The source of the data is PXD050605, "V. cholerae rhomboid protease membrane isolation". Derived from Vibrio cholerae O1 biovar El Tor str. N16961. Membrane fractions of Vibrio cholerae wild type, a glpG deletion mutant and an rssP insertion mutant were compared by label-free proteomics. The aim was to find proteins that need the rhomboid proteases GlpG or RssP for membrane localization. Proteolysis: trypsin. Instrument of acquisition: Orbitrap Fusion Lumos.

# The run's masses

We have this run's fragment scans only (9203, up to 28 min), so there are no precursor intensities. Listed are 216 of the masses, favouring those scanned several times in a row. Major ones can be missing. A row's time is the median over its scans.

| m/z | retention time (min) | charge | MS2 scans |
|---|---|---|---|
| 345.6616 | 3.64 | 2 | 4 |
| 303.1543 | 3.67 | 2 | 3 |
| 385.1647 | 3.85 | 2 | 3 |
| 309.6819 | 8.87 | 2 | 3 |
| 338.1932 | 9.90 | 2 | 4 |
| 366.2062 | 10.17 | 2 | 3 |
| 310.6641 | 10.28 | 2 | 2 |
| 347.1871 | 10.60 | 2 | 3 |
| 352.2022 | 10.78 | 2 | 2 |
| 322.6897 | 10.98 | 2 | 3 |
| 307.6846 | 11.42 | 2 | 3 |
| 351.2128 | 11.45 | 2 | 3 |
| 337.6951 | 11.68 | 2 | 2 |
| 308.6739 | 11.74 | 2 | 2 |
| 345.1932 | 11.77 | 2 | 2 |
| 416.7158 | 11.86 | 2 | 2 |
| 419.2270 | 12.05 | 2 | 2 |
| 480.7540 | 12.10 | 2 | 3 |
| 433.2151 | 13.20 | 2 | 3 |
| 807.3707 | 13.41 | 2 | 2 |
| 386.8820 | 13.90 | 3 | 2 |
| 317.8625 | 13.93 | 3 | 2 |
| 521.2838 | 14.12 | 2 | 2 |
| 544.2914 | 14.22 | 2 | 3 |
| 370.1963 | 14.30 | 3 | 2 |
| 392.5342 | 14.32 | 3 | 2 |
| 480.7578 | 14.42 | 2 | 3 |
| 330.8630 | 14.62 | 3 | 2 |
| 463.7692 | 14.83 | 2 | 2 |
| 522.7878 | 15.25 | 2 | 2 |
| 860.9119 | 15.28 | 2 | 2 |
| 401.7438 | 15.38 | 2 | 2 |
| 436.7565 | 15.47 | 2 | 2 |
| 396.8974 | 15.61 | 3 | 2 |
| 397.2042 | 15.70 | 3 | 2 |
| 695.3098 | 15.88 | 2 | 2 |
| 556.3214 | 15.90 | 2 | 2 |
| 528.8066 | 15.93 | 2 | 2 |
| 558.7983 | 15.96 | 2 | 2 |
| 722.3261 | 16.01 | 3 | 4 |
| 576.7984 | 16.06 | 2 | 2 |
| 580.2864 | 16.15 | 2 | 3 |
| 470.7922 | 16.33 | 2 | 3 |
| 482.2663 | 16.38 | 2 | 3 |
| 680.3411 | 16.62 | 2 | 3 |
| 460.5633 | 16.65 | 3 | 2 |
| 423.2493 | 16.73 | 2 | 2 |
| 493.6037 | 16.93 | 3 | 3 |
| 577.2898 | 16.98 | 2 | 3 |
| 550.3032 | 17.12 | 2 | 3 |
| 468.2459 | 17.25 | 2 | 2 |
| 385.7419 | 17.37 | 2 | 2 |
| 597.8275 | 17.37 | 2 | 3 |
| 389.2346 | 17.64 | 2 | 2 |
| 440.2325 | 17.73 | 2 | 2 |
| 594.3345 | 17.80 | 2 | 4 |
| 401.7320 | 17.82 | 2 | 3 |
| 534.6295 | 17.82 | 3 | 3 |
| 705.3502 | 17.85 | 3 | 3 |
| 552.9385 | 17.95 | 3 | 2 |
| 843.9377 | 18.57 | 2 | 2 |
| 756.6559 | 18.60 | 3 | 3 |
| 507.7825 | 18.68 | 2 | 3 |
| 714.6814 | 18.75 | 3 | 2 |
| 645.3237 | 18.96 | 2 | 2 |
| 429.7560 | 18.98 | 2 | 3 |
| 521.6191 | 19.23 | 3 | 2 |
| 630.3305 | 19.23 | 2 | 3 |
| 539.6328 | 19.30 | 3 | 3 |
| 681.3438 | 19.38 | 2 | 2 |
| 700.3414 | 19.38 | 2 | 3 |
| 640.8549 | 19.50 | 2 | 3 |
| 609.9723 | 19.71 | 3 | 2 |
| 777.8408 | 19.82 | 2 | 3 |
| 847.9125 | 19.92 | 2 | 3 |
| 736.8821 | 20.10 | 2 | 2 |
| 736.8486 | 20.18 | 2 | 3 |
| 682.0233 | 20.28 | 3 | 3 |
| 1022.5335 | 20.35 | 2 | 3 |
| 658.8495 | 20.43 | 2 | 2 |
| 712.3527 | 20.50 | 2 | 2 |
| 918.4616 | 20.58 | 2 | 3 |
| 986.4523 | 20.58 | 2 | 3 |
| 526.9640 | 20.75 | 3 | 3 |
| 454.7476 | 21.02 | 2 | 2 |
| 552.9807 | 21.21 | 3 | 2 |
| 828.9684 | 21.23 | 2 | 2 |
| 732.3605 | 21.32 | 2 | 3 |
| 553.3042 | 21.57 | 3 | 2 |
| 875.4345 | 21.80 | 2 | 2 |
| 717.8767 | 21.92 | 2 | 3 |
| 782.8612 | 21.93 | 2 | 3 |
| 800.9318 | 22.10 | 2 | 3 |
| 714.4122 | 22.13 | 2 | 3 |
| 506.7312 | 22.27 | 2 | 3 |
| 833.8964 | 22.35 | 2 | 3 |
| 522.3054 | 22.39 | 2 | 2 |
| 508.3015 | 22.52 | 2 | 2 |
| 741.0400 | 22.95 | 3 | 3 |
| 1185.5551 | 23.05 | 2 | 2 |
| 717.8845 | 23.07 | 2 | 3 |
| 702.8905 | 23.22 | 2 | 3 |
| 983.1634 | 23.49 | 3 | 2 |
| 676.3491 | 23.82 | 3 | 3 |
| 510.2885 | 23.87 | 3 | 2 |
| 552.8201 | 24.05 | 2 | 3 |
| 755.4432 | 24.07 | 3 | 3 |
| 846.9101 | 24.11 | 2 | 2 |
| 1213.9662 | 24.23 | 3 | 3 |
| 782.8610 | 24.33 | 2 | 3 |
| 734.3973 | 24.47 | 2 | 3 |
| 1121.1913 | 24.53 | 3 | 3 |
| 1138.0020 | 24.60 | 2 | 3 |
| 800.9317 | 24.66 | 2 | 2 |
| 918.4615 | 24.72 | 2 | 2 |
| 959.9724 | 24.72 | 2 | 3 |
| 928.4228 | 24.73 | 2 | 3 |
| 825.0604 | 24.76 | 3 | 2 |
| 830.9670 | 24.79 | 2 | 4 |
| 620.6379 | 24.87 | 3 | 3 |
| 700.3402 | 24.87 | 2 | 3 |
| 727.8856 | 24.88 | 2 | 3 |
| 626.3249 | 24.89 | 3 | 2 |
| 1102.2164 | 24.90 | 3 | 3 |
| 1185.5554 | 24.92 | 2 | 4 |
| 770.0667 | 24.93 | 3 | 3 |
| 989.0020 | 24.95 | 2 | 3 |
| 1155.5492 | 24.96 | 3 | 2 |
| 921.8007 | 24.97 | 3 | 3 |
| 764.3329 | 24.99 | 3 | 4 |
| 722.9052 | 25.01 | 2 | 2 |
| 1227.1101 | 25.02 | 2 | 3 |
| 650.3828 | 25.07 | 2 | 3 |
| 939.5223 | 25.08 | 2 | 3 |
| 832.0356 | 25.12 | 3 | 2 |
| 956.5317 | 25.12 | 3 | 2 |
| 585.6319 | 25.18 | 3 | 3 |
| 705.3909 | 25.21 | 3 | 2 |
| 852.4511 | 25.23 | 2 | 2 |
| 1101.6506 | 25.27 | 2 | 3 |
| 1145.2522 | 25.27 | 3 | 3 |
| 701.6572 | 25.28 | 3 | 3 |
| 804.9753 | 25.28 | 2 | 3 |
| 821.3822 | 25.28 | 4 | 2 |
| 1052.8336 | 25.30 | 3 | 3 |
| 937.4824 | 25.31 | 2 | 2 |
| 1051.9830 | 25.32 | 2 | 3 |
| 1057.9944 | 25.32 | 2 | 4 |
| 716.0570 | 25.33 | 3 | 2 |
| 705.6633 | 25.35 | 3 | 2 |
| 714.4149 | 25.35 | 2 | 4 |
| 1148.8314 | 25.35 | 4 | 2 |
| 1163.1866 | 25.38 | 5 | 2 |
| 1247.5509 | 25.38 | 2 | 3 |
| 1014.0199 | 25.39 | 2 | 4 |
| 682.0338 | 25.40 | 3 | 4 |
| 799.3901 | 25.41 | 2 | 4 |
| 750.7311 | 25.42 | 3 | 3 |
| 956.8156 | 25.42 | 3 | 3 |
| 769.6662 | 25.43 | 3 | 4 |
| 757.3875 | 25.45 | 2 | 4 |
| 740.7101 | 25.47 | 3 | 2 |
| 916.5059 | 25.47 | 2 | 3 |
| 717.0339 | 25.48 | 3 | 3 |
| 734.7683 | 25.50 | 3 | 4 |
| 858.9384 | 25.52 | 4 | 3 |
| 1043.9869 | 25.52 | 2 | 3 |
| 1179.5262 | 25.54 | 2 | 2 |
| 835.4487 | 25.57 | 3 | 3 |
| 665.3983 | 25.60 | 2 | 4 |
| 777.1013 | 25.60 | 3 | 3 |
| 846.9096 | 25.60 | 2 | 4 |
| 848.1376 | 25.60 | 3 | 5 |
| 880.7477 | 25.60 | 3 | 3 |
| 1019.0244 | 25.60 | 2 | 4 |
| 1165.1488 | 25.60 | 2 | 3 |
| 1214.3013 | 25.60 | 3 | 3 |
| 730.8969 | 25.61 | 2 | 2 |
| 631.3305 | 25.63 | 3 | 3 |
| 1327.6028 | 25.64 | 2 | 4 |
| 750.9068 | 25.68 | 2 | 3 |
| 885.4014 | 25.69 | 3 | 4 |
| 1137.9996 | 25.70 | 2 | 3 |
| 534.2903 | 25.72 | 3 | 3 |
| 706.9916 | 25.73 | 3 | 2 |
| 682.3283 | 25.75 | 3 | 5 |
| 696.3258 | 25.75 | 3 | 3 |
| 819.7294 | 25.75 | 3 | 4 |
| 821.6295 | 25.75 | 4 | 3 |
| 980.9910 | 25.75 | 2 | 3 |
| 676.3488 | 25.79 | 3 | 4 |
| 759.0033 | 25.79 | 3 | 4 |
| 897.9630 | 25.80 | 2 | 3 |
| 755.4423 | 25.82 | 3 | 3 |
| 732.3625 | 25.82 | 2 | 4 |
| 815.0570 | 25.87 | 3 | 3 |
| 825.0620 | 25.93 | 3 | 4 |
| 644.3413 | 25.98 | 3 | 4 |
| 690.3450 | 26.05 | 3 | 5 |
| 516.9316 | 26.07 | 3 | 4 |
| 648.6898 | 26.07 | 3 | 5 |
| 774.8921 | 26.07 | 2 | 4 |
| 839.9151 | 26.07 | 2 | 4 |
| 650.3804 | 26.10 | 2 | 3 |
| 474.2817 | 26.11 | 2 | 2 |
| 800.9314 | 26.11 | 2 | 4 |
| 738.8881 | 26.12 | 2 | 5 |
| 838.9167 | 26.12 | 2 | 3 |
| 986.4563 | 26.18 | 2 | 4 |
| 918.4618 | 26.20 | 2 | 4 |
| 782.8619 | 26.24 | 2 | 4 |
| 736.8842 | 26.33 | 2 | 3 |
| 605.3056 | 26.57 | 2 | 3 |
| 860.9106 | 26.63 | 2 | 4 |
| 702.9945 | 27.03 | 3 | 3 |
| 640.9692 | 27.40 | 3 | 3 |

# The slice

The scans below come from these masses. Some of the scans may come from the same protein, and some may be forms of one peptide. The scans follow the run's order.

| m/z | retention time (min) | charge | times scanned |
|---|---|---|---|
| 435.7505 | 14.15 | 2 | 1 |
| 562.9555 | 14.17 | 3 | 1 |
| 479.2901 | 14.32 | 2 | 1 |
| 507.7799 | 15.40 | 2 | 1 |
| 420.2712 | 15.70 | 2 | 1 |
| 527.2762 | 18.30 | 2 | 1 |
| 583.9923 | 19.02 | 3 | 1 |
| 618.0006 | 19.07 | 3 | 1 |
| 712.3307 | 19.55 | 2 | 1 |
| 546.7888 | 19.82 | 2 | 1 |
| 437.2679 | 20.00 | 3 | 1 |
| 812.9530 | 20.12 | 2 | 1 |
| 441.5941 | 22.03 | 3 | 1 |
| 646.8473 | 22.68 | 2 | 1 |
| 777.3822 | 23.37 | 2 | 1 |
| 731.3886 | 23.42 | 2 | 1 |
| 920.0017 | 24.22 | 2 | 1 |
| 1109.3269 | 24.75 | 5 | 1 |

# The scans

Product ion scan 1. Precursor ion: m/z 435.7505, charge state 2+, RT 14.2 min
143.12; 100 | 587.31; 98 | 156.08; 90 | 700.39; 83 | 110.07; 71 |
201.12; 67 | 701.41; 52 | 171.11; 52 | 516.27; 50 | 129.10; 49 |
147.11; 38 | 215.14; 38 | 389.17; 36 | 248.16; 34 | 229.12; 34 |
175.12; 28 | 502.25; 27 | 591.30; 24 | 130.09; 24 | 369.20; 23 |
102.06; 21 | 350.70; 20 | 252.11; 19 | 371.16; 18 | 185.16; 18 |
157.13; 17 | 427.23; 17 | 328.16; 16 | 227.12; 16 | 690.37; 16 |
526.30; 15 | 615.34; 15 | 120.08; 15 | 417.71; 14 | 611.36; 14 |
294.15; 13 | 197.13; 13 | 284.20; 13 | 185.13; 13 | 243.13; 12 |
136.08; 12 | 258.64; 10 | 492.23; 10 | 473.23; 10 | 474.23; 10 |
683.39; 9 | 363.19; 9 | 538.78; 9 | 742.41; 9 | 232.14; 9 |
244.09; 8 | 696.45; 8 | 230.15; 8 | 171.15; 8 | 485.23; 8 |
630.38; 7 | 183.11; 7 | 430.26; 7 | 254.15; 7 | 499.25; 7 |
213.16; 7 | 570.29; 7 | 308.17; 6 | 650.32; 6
Peptide: AVIAFHGR (99%)
Protein: ADP-L-glycero-D-manno-heptose-6-epimerase (hldD, Q06963)
Fragment assignments:
- a2+, 143.12
- y5+, 587.31
- y6+, 700.39
- imm(H), 110.07
- b2+, 171.11
- y4+, 516.27
- y1+, 175.12
- y3+, 369.20
- y6++, 350.70
- internal VI-CO, 185.16
- internal IA-CO, 157.13
- imm(F), 120.08
- b3+, 284.20
- internal IA, 185.13
- y4++, 258.64
- y2+, 232.14
- y4-NH3+, 499.25
- internal VI, 213.16

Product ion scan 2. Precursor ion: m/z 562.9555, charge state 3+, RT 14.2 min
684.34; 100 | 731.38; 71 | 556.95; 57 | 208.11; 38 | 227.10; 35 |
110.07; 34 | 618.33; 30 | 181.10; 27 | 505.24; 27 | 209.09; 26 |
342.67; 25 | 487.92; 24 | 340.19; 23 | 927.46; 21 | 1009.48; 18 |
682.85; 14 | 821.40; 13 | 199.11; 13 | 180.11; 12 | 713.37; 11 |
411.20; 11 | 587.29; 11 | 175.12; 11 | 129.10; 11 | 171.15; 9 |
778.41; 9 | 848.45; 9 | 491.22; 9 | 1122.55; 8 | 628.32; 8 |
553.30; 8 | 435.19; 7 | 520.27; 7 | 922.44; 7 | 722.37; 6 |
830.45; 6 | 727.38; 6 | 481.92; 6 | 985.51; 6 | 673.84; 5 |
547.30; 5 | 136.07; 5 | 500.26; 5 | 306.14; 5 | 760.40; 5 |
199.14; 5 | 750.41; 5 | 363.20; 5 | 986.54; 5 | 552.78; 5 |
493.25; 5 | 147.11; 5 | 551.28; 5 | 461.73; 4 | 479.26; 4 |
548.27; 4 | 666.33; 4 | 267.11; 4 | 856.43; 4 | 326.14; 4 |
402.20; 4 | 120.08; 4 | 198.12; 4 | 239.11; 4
Peptide: QPPELLSTHPSHSTR (99%)
Protein: Peptidase M48 domain-containing protein (VC_A0581, Q9KM08)
Fragment assignments:
- y6+, 684.34
- y13++, 731.38
- precursor-H2O+++, 556.95
- b2-H2O+, 208.11
- internal PE, 227.10
- imm(H), 110.07
- y11++, 618.33
- y9++, 505.24
- b2-NH3+, 209.09
- y6++, 342.67
- y13+++, 487.92
- internal PEL, 340.19
- y9+, 1009.48
- y12++, 682.85
- y7+, 821.40
- internal PE-CO, 199.11
- y7++, 411.20
- y5+, 587.29
- y1+, 175.12
- b8-H2O+, 848.45
- y10+, 1122.55
- b4-NH3+, 435.19
- y14+++, 520.27
- y8+, 922.44
- y13-H2O++, 722.37
- b9-H2O+, 985.51
- y12-H2O++, 673.84
- y4+, 500.26
- b3-NH3+, 306.14
- y3+, 363.20
- y10-H2O++, 552.78
- b9-H2O++, 493.25
- y8++, 461.73
- b5-NH3+, 548.27
- y6-H2O+, 666.33
- internal STH, 326.14
- y7-H2O++, 402.20
- a2+, 198.12
- internal TH, 239.11

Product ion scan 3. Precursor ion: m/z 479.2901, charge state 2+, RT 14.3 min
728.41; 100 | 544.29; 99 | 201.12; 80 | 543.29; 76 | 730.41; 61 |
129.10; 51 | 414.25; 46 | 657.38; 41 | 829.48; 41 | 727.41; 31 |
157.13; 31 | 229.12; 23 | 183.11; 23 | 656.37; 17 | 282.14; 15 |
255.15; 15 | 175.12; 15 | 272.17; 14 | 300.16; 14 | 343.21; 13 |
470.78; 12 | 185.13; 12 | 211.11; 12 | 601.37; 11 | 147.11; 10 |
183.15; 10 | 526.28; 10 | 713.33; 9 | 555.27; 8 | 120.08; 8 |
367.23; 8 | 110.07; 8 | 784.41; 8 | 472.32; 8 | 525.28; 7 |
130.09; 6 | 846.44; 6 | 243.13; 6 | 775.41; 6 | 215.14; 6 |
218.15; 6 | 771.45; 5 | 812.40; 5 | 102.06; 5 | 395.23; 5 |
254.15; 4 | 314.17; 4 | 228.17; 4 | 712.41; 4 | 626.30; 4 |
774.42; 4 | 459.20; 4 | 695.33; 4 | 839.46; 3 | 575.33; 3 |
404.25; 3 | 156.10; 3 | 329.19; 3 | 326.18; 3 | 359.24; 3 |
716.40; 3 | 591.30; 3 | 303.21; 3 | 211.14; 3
Peptide: KVEELIAR (99%)
Protein: DNA translocase FtsK (ftsK, Q84I33)
Fragment assignments:
- y6+, 730.41
- y7+, 829.48
- y1+, 175.12
- precursor-NH3++, 470.78
- y5+, 601.37
- y4+, 472.32
- imm(E), 102.06
- b2+, 228.17
- y3+, 359.24
- b2-NH3+, 211.14
Likely interfering peptide: EVAIEAAPR/2 at m/z 478.26, with b2+ 229.12, y2+ 272.17, b3+ 300.16, y3+ 343.21, y4+ 414.25, y5+ 543.29, y6+ 656.37, y7+ 727.41

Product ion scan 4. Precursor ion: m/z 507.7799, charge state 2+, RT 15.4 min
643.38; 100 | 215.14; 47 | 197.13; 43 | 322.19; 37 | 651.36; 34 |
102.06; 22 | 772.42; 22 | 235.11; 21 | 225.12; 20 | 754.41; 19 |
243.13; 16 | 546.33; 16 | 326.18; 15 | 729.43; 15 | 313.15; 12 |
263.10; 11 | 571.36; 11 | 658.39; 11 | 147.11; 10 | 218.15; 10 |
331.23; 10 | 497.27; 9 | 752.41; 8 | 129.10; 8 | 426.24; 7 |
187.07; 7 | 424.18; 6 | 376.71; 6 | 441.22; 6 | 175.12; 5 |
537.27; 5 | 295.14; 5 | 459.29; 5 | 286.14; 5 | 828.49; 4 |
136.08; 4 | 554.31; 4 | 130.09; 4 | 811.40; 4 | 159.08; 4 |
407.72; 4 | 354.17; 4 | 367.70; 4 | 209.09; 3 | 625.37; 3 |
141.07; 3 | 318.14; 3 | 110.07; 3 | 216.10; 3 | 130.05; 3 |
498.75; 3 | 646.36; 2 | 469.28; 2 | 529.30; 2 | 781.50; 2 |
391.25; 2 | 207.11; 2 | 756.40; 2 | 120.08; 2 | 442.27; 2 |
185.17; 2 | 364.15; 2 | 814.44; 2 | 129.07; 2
Peptide: ELEPSQLAK (90%)
Protein: DUF2750 domain-containing protein (VC_1247, Q9KSK9)
Fragment assignments:
- y6+, 643.38
- a2+, 215.14
- y6++, 322.19
- a1+, 102.06
- y7+, 772.42
- b2-H2O+, 225.12
- y7-H2O+, 754.41
- b2+, 243.13
- y5+, 546.33
- internal PSQ, 313.15
- y1+, 147.11
- y2+, 218.15
- y3+, 331.23
- internal PSQLA, 497.27
- y1-H2O+, 129.10
- internal PSQL, 426.24
- internal PSQ-H2O, 295.14
- y4+, 459.29
- y1-NH3+, 130.09
- b3-H2O+, 354.17
- y6-H2O+, 625.37
- internal SQ, 216.10
- y5-NH3+, 529.30
- y4-NH3+, 442.27
Likely interfering peptide: DFTPLHER/2 at m/z 507.75, with y1+ 175.12, b2+ 263.10, b3+ 364.15, y3+ 441.22, y4+ 554.31, y5+ 651.36, y6+ 752.41

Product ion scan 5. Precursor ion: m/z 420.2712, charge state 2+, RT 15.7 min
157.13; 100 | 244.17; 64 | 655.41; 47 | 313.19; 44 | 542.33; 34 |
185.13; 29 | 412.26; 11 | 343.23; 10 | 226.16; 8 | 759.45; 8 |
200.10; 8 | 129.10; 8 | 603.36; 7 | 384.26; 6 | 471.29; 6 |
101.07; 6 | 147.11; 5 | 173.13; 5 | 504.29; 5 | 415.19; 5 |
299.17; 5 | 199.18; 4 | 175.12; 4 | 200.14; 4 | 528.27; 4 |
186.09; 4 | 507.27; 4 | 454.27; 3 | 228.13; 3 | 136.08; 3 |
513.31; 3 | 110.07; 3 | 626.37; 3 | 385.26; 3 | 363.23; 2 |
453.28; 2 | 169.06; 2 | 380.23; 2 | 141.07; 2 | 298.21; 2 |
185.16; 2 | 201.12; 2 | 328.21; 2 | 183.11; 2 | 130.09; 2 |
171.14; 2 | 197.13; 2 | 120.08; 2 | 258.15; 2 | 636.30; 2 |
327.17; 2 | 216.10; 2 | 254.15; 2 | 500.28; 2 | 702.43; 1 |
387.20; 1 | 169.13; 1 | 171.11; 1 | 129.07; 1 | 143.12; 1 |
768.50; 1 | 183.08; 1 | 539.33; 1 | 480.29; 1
Peptide: AIIAQVPK (99%)
Protein: Peptidase M48 domain-containing protein (VC_A0581, Q9KM08)
Fragment assignments:
- a2+, 157.13
- y2+, 244.17
- y6+, 655.41
- internal IAQ, 313.19
- y5+, 542.33
- b2+, 185.13
- internal IAQV, 412.26
- y3+, 343.23
- y2-H2O+, 226.16
- internal AQ, 200.10
- y1-H2O+, 129.10
- y4+, 471.29
- imm(Q), 101.07
- y1+, 147.11
- internal AQV, 299.17
- internal QV-CO, 200.14
- y4-NH3+, 454.27
- internal QV, 228.13
- y4-H2O+, 453.28
- b3+, 298.21
- y6++, 328.21
- y1-NH3+, 130.09
- internal VP, 197.13
- internal VP-CO, 169.13
- y7+, 768.50
- b5-NH3+, 480.29

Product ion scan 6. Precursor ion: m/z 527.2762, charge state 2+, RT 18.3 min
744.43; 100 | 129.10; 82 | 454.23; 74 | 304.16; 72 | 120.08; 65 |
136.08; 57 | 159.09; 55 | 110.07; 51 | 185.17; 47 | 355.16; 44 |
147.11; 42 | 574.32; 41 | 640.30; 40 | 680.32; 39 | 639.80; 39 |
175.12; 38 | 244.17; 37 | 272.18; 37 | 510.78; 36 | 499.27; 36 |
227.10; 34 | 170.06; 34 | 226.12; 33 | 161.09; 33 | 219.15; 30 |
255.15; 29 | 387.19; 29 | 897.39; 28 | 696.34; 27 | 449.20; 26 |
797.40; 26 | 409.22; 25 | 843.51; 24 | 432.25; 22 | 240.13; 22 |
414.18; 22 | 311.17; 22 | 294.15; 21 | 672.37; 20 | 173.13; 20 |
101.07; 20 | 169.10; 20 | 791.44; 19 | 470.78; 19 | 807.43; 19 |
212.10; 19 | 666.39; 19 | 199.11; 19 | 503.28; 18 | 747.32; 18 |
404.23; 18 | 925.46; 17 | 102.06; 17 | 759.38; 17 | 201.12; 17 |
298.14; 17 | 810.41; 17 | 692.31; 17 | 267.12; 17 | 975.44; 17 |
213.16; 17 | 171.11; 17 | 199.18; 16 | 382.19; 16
Peptide: KQYGFWPK (90%)
Protein: HAD superfamily hydrolase (VC_1645, Q9KRJ5)
Fragment assignments:
- y1-H2O+, 129.10
- b7++, 454.23
- imm(F), 120.08
- imm(Y), 136.08
- imm(W), 159.09
- y1+, 147.11
- y2+, 244.17
- y6+, 797.40
- b2-NH3+, 240.13
- imm(Q), 101.07
- y7+, 925.46
Likely interfering peptide: NPVGLAAGLDK/2 at m/z 527.80, with b2+ 212.10, b3+ 311.17, y4+ 432.25, y5+ 503.28, y6+ 574.32, y8+ 744.43

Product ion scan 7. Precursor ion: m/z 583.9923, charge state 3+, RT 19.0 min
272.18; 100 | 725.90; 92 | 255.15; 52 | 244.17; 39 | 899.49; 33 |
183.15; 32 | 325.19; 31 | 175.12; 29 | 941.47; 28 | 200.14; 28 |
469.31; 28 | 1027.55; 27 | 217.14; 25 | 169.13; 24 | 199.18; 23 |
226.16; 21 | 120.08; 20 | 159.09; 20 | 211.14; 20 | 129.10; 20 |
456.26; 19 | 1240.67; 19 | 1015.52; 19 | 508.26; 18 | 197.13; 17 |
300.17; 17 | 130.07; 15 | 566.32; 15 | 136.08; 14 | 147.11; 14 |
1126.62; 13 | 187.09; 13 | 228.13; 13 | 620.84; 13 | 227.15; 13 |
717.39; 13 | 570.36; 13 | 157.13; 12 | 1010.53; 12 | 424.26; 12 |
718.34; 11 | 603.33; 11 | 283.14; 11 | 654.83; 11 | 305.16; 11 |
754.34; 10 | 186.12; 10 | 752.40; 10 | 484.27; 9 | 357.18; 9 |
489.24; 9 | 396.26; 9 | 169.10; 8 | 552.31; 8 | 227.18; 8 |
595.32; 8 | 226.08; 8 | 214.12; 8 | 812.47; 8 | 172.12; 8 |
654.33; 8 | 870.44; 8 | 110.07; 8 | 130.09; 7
Peptide: WLPLNVQSNQTPKPK (99%)
Protein: DUF1496 domain-containing protein (VC_1744, Q9KR98)
Fragment assignments:
- a2+, 272.18
- y13++, 725.90
- y2+, 244.17
- y8+, 899.49
- internal PLN, 325.19
- y4+, 469.31
- y9+, 1027.55
- y2-H2O+, 226.16
- imm(W), 159.09
- y1-H2O+, 129.10
- y11+, 1240.67
- b2+, 300.17
- y1+, 147.11
- y10+, 1126.62
- y11++, 620.84
- y13-NH3++, 717.39
- y5+, 570.36
- y9-NH3+, 1010.53
- internal PLNV, 424.26
- y13+++, 484.27
- internal PLNVQ, 552.31
- y7+, 812.47
- y1-NH3+, 130.09

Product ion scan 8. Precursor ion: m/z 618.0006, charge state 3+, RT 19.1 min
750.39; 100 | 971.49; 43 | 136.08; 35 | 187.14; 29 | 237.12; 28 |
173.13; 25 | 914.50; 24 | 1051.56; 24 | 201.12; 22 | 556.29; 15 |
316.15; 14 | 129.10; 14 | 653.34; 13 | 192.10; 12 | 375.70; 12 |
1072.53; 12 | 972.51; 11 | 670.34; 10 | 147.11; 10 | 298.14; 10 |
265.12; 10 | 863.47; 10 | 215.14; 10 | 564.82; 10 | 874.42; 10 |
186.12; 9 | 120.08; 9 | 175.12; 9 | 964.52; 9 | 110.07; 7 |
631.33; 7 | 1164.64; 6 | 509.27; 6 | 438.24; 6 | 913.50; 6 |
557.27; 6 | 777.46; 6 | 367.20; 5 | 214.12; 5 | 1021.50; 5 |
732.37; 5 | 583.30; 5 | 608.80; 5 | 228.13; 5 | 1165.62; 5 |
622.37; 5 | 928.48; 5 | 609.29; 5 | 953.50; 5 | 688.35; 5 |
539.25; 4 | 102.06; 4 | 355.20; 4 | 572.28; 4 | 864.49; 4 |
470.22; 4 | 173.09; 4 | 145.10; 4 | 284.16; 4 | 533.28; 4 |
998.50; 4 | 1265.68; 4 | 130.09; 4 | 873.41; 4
Peptide: ISDLSATISTLPPHQGSK (99%)
Protein: Peptidase M48 domain-containing protein (VC_A0581, Q9KM08)
Fragment assignments:
- y7+, 750.39
- internal TI-CO, 187.14
- a2+, 173.13
- y10+, 1051.56
- b2+, 201.12
- y5+, 556.29
- b3+, 316.15
- y1-H2O+, 129.10
- y6+, 653.34
- y7++, 375.70
- b7-H2O+, 670.34
- y1+, 147.11
- b3-H2O+, 298.14
- y8+, 863.47
- internal TI, 215.14
- y9+, 964.52
- imm(H), 110.07
- y11+, 1164.64
- y7-H2O+, 732.37
- b7+, 688.35
- internal AT, 173.09
- internal AT-CO, 145.10
- y12+, 1265.68
- y1-NH3+, 130.09

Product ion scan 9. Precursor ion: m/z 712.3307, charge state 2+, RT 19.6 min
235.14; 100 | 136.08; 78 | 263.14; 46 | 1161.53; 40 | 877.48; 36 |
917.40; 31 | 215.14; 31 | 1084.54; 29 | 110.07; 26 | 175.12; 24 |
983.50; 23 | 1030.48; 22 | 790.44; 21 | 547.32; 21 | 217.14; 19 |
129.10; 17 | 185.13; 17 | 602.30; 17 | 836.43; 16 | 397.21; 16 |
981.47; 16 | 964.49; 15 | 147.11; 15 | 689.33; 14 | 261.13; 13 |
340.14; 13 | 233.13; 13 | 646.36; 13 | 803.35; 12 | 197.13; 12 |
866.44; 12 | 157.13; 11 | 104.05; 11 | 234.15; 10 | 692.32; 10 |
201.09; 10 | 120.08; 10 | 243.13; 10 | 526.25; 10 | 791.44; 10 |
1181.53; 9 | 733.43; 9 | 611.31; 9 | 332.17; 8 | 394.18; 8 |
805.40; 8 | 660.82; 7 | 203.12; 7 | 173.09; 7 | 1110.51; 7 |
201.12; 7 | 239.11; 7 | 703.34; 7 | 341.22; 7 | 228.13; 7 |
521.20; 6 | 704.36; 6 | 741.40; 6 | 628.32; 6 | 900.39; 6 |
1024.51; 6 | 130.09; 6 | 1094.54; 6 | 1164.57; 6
Peptide: YVMLNNYEYSK (99%)
Protein: ADP-L-glycero-D-manno-heptose-6-epimerase (hldD, Q06963)
Fragment assignments:
- a2+, 235.14
- imm(Y), 136.08
- b2+, 263.14
- y9+, 1161.53
- y7+, 917.40
- y8+, 1030.48
- y1-H2O+, 129.10
- y3+, 397.21
- y1+, 147.11
- y5+, 689.33
- y6+, 803.35
- imm(M), 104.05
- y2+, 234.15
- y4+, 526.25
- b3+, 394.18
- precursor-H2O++, 703.34
- internal LN, 228.13
- internal NNYE, 521.20
- y7-NH3+, 900.39
- y1-NH3+, 130.09

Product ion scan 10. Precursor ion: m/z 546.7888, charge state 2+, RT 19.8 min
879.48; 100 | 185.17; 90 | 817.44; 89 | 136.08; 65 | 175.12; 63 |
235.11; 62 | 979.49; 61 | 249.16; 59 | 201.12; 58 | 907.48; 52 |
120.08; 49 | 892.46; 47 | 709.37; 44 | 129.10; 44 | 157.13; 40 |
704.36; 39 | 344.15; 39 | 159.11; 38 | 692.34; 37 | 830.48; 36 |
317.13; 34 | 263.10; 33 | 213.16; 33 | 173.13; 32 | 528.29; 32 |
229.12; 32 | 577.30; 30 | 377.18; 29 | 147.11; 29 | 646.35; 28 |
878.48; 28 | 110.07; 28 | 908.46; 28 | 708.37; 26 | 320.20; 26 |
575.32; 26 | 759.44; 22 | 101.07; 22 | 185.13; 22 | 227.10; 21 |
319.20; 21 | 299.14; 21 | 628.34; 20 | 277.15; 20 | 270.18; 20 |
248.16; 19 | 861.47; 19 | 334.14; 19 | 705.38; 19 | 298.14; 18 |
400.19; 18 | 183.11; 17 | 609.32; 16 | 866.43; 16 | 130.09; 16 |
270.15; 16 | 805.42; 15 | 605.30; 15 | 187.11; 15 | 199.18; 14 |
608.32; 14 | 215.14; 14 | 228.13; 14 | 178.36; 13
Peptide: ISSLSMDLAR (99%)
Protein: DNA translocase FtsK (ftsK, Q84I33)
Fragment assignments:
- y1+, 175.12
- y9+, 979.49
- b2+, 201.12
- y8+, 892.46
- y6+, 692.34
- a2+, 173.13
- b2-H2O+, 183.11
- b3-H2O+, 270.15
- y7+, 805.42
- y5+, 605.30

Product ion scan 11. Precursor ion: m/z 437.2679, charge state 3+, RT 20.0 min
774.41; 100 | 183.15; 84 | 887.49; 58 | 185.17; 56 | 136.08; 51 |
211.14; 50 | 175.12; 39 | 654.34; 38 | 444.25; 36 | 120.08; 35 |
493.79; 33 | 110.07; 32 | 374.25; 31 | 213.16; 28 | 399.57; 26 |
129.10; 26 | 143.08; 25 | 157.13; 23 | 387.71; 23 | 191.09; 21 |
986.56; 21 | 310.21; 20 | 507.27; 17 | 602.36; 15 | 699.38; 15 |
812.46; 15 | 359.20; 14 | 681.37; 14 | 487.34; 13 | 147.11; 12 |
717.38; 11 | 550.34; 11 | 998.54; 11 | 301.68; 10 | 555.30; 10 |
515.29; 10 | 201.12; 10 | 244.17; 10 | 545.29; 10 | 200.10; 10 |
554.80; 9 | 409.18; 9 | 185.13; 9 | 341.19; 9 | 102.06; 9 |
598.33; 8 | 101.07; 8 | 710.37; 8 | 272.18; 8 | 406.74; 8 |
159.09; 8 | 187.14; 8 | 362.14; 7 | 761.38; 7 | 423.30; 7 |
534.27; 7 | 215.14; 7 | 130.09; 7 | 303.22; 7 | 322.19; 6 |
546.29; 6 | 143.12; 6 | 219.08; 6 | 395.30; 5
Peptide: LPIVIGDDIAKR (99%)
Protein: DUF1496 domain-containing protein (VC_1744, Q9KR98)
Fragment assignments:
- y7+, 774.41
- a2+, 183.15
- y8+, 887.49
- internal IV-CO, 185.17
- b2+, 211.14
- y1+, 175.12
- y8++, 444.25
- y9++, 493.79
- y3+, 374.25
- internal IV, 213.16
- y11+++, 399.57
- internal IA-CO, 157.13
- y7++, 387.71
- y9+, 986.56
- internal PIV, 310.21
- y5+, 602.36
- y6-H2O+, 699.38
- y6++, 359.20
- y4+, 487.34
- y6+, 717.38
- y5++, 301.68
- y4++, 244.17
- internal IA, 185.13
- b4+, 423.30
- y2+, 303.22
- a4+, 395.30

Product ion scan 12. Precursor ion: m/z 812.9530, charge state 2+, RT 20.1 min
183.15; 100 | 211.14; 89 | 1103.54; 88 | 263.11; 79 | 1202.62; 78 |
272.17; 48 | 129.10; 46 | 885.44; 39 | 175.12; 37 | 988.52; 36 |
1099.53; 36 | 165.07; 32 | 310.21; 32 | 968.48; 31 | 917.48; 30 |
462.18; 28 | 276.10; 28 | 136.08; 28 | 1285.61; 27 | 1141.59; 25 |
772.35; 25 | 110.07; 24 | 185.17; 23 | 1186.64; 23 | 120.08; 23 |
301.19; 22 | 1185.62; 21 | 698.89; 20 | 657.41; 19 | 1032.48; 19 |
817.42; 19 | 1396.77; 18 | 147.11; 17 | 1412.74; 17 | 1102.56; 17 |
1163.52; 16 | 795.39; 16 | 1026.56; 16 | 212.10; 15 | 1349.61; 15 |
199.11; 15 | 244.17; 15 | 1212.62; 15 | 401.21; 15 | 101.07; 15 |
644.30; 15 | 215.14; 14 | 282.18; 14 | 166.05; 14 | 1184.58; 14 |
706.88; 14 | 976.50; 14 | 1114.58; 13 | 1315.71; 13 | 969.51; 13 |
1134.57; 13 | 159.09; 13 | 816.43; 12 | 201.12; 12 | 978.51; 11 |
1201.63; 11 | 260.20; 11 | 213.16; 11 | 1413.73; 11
Peptide: no confident match
A peptide near this m/z would explain some peaks: LVPIVNATSANIQQR/2 at m/z 812.46, with y1+ 175.12, b2+ 213.16, b3+ 310.21, y7+ 816.43, y8+ 917.48, y9+ 988.52, y10+ 1102.56, y11+ 1201.63

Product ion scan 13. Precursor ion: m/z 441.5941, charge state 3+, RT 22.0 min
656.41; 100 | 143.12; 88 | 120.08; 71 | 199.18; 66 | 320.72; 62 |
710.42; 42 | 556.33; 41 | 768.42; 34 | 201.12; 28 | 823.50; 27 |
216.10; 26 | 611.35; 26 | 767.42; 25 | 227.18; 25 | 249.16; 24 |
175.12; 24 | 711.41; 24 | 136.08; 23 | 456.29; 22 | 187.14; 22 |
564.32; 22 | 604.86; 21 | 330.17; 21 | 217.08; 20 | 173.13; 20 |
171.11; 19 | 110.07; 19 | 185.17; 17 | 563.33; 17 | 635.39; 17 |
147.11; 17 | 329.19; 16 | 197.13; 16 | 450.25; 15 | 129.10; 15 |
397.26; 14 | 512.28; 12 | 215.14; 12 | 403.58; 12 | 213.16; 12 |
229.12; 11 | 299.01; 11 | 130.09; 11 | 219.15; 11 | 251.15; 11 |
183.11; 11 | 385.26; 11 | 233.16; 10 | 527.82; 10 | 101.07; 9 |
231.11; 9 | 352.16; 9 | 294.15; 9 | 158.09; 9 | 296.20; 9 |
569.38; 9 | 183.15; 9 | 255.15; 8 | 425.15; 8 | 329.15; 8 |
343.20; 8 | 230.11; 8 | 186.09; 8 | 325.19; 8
Peptide: GITDILVVDHLK (99%)
Protein: ADP-L-glycero-D-manno-heptose-6-epimerase (hldD, Q06963)
Fragment assignments:
- a2+, 143.12
- y6+, 710.42
- y7+, 823.50
- y5+, 611.35
- internal ITD, 330.17
- b2+, 171.11
- imm(H), 110.07
- y1+, 147.11
- y1-H2O+, 129.10
- y3+, 397.26
- y4+, 512.28
- y1-NH3+, 130.09
- internal VDH, 352.16

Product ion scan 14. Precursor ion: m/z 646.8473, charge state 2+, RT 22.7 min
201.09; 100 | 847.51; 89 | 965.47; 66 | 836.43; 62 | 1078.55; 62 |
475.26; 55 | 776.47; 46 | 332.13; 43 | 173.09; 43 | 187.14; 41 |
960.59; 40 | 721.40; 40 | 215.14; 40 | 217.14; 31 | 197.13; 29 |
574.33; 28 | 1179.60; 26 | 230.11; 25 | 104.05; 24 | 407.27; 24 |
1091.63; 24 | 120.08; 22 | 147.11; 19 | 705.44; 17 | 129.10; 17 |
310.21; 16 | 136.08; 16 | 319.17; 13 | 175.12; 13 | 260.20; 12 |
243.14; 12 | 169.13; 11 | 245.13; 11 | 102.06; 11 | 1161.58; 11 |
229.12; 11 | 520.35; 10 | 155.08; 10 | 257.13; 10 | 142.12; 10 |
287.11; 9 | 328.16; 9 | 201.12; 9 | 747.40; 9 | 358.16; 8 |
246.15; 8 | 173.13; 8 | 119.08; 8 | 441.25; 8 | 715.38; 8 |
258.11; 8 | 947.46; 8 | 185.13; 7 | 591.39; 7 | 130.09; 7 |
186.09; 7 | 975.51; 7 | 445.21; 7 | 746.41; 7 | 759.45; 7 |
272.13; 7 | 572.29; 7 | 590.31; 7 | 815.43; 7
Peptide: ITLEDFVGVSGR (99%)
Protein: Acetyltransferase RfbO, CysE/LacA/LpxA/NodL family (VC_0252, H9L4Q4)
Fragment assignments:
- y9+, 965.47
- y8+, 836.43
- y10+, 1078.55
- y5+, 475.26
- a2+, 187.14
- y7+, 721.40
- b2+, 215.14
- b2-H2O+, 197.13
- y6+, 574.33
- y11+, 1179.60
- imm(F), 120.08
- b3-H2O+, 310.21
- y3+, 319.17
- y1+, 175.12
- imm(E), 102.06
- y11-H2O+, 1161.58
- internal LED, 358.16
- y9-H2O+, 947.46
- b5+, 572.29
- y11++, 590.31

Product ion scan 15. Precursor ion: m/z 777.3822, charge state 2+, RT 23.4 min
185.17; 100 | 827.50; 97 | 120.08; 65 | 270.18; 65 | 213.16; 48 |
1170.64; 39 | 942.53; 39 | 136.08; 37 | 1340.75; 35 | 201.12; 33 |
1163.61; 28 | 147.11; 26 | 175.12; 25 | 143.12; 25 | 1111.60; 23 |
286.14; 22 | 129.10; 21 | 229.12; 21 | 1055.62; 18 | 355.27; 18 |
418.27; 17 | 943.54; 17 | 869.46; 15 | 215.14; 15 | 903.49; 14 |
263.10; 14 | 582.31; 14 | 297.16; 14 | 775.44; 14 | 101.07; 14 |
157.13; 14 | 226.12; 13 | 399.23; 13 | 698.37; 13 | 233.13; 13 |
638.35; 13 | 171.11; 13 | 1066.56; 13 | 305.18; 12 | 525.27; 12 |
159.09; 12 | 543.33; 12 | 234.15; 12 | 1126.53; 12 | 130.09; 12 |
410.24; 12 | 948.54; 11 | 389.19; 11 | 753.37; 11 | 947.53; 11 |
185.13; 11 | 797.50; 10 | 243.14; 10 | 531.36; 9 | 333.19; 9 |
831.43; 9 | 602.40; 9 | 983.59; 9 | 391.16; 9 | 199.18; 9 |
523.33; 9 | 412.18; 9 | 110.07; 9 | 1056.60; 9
Peptide: AGFDPYQSIELWK (99%)
Protein: Peptidase M48 domain-containing protein (VC_A0581, Q9KM08)
Fragment assignments:
- imm(F), 120.08
- imm(Y), 136.08
- y9+, 1163.61
- y1+, 147.11
- y1-H2O+, 129.10
- y7+, 903.49
- y9++, 582.31
- y6+, 775.44
- a2+, 101.07
- y8+, 1066.56
- y8-NH3++, 525.27
- imm(W), 159.09
- y1-NH3+, 130.09
- internal PYQ, 389.19
- y2+, 333.19
- b4+, 391.16

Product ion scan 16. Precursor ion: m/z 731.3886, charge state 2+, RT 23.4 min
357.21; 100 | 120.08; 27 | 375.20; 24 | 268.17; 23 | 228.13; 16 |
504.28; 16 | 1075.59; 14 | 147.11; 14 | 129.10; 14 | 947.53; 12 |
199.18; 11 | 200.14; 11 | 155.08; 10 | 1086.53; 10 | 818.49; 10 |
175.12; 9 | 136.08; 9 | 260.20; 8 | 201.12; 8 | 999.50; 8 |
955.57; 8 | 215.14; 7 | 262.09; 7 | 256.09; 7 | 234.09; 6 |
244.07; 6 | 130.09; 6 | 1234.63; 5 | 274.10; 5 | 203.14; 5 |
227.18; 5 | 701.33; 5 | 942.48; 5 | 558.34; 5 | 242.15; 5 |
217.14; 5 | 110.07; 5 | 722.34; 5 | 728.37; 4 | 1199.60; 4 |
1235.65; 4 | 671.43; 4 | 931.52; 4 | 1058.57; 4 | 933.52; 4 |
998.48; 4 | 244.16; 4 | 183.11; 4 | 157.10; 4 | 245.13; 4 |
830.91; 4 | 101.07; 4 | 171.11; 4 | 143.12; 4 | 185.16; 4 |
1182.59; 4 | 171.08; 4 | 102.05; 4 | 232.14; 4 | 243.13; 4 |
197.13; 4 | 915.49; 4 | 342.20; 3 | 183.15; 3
Peptide: GTDIQEFINIVGR (99%)
Protein: Secretin GspD (epsD, P45779)
Fragment assignments:
- imm(F), 120.08
- y9+, 1075.59
- y8+, 947.53
- y7+, 818.49
- y1+, 175.12
- b3-H2O+, 256.09
- b3+, 274.10
- y5+, 558.34
- y6+, 671.43
- y9-NH3+, 1058.57
- imm(Q), 101.07
- imm(E), 102.05
- y2+, 232.14

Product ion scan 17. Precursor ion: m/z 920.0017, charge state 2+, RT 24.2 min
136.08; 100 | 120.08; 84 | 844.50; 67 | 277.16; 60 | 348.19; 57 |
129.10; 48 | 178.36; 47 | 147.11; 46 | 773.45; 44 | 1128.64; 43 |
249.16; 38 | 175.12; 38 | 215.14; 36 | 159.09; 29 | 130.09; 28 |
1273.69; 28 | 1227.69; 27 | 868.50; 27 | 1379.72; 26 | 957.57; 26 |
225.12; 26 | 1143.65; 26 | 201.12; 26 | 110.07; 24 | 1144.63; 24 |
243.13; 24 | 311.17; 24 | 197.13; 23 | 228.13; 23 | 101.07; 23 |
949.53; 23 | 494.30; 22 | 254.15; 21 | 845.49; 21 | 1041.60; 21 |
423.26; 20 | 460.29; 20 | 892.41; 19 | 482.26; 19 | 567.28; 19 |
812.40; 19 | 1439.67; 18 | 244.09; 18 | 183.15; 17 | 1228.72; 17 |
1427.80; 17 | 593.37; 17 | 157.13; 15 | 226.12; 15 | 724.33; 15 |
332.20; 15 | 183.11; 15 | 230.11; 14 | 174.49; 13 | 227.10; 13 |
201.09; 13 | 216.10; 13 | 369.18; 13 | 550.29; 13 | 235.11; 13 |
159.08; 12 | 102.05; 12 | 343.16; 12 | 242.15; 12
Peptide: LYALTDNVNEIVAYLK (85%)
Protein: HAD superfamily hydrolase (VC_1645, Q9KRJ5)
Fragment assignments:
- imm(Y), 136.08
- b2+, 277.16
- b3+, 348.19
- y1-H2O+, 129.10
- y1+, 147.11
- a2+, 249.16
- y1-NH3+, 130.09
- y10-H2O+, 1144.63
- y8+, 949.53
- y4+, 494.30
- y3+, 423.26
- y5+, 593.37
- imm(E), 102.05
- internal VNE, 343.16

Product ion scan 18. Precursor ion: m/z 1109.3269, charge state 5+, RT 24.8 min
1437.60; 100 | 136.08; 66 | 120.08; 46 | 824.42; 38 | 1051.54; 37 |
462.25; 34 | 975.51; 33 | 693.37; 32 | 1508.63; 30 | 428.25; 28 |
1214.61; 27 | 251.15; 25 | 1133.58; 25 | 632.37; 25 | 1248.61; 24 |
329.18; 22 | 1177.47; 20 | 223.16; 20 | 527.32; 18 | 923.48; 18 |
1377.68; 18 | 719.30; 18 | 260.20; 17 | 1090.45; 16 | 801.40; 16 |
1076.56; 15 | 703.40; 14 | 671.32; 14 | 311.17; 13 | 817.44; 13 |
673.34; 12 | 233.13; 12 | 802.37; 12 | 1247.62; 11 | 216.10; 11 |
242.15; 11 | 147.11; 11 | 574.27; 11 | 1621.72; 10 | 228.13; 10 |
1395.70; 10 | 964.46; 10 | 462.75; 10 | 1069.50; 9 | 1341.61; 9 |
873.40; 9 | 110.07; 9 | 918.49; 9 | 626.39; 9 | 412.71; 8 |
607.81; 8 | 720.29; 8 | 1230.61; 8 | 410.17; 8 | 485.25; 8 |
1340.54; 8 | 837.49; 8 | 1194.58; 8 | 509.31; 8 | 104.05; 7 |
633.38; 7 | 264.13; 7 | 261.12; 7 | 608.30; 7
Peptide: unidentified
A peptide near this m/z would explain some peaks: NTIVVVASASESAALQYLAPYSGC(cam)AMGEYFR/3 at m/z 1109.20, with b2+ 216.10, b3+ 329.18, b4+ 428.25, y3+ 485.25, b5+ 527.32, b6+ 626.39, y5+ 671.32, y9+ 1090.45, y11+ 1340.54, y12+ 1437.60, y13+ 1508.63, y14+ 1621.72

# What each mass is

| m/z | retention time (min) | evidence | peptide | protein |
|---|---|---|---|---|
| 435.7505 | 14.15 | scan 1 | AVIAFHGR | hldD |
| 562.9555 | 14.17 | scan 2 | QPPELLSTHPSHSTR | Peptidase M48 domain-containing protein (Q9KM08) |
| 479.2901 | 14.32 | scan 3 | KVEELIAR | ftsK |
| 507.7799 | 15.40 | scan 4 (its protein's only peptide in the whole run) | ELEPSQLAK | DUF2750 domain-containing protein (Q9KSK9) (rests on one peptide) |
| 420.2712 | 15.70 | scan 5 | AIIAQVPK | Peptidase M48 domain-containing protein (Q9KM08) |
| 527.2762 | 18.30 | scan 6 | KQYGFWPK | HAD superfamily hydrolase (Q9KRJ5) |
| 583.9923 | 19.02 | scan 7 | WLPLNVQSNQTPKPK | DUF1496 domain-containing protein (Q9KR98) |
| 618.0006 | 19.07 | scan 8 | ISDLSATISTLPPHQGSK | Peptidase M48 domain-containing protein (Q9KM08) |
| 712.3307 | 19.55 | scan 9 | YVMLNNYEYSK | hldD |
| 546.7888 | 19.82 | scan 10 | ISSLSMDLAR | ftsK |
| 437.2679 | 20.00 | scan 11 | LPIVIGDDIAKR | DUF1496 domain-containing protein (Q9KR98) |
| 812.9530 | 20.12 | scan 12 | no label | - |
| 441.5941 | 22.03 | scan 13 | GITDILVVDHLK | hldD |
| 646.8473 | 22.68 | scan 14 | ITLEDFVGVSGR | Acetyltransferase RfbO, CysE/LacA/LpxA/NodL family (H9L4Q4) |
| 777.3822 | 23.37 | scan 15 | AGFDPYQSIELWK | Peptidase M48 domain-containing protein (Q9KM08) |
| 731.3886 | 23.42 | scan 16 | GTDIQEFINIVGR | epsD |
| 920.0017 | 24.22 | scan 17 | LYALTDNVNEIVAYLK | HAD superfamily hydrolase (Q9KRJ5) |
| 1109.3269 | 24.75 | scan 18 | no label | - |

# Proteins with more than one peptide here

- Scans 1, 9 and 13: 3 peptides of ADP-L-glycero-D-manno-heptose-6-epimerase (hldD, Q06963). These scans cover residues 23-34, 88-98 and 254-261 of its 314 residues.
- Scans 2, 5, 8 and 15: 4 peptides of Peptidase M48 domain-containing protein (VC_A0581, Q9KM08). These scans cover residues 70-77, 204-216 and 226-258 of its 263 residues.
- Scans 3 and 10: 2 peptides of DNA translocase FtsK (ftsK, Q84I33). These scans cover residues 533-542 and 760-767 of its 960 residues.
- Scans 6 and 17: 2 peptides of HAD superfamily hydrolase (VC_1645, Q9KRJ5). These scans cover residues 106-129 of its 209 residues.
- Scans 7 and 11: 2 peptides of DUF1496 domain-containing protein (VC_1744, Q9KR98). These scans cover residues 26-37 and 75-89 of its 93 residues.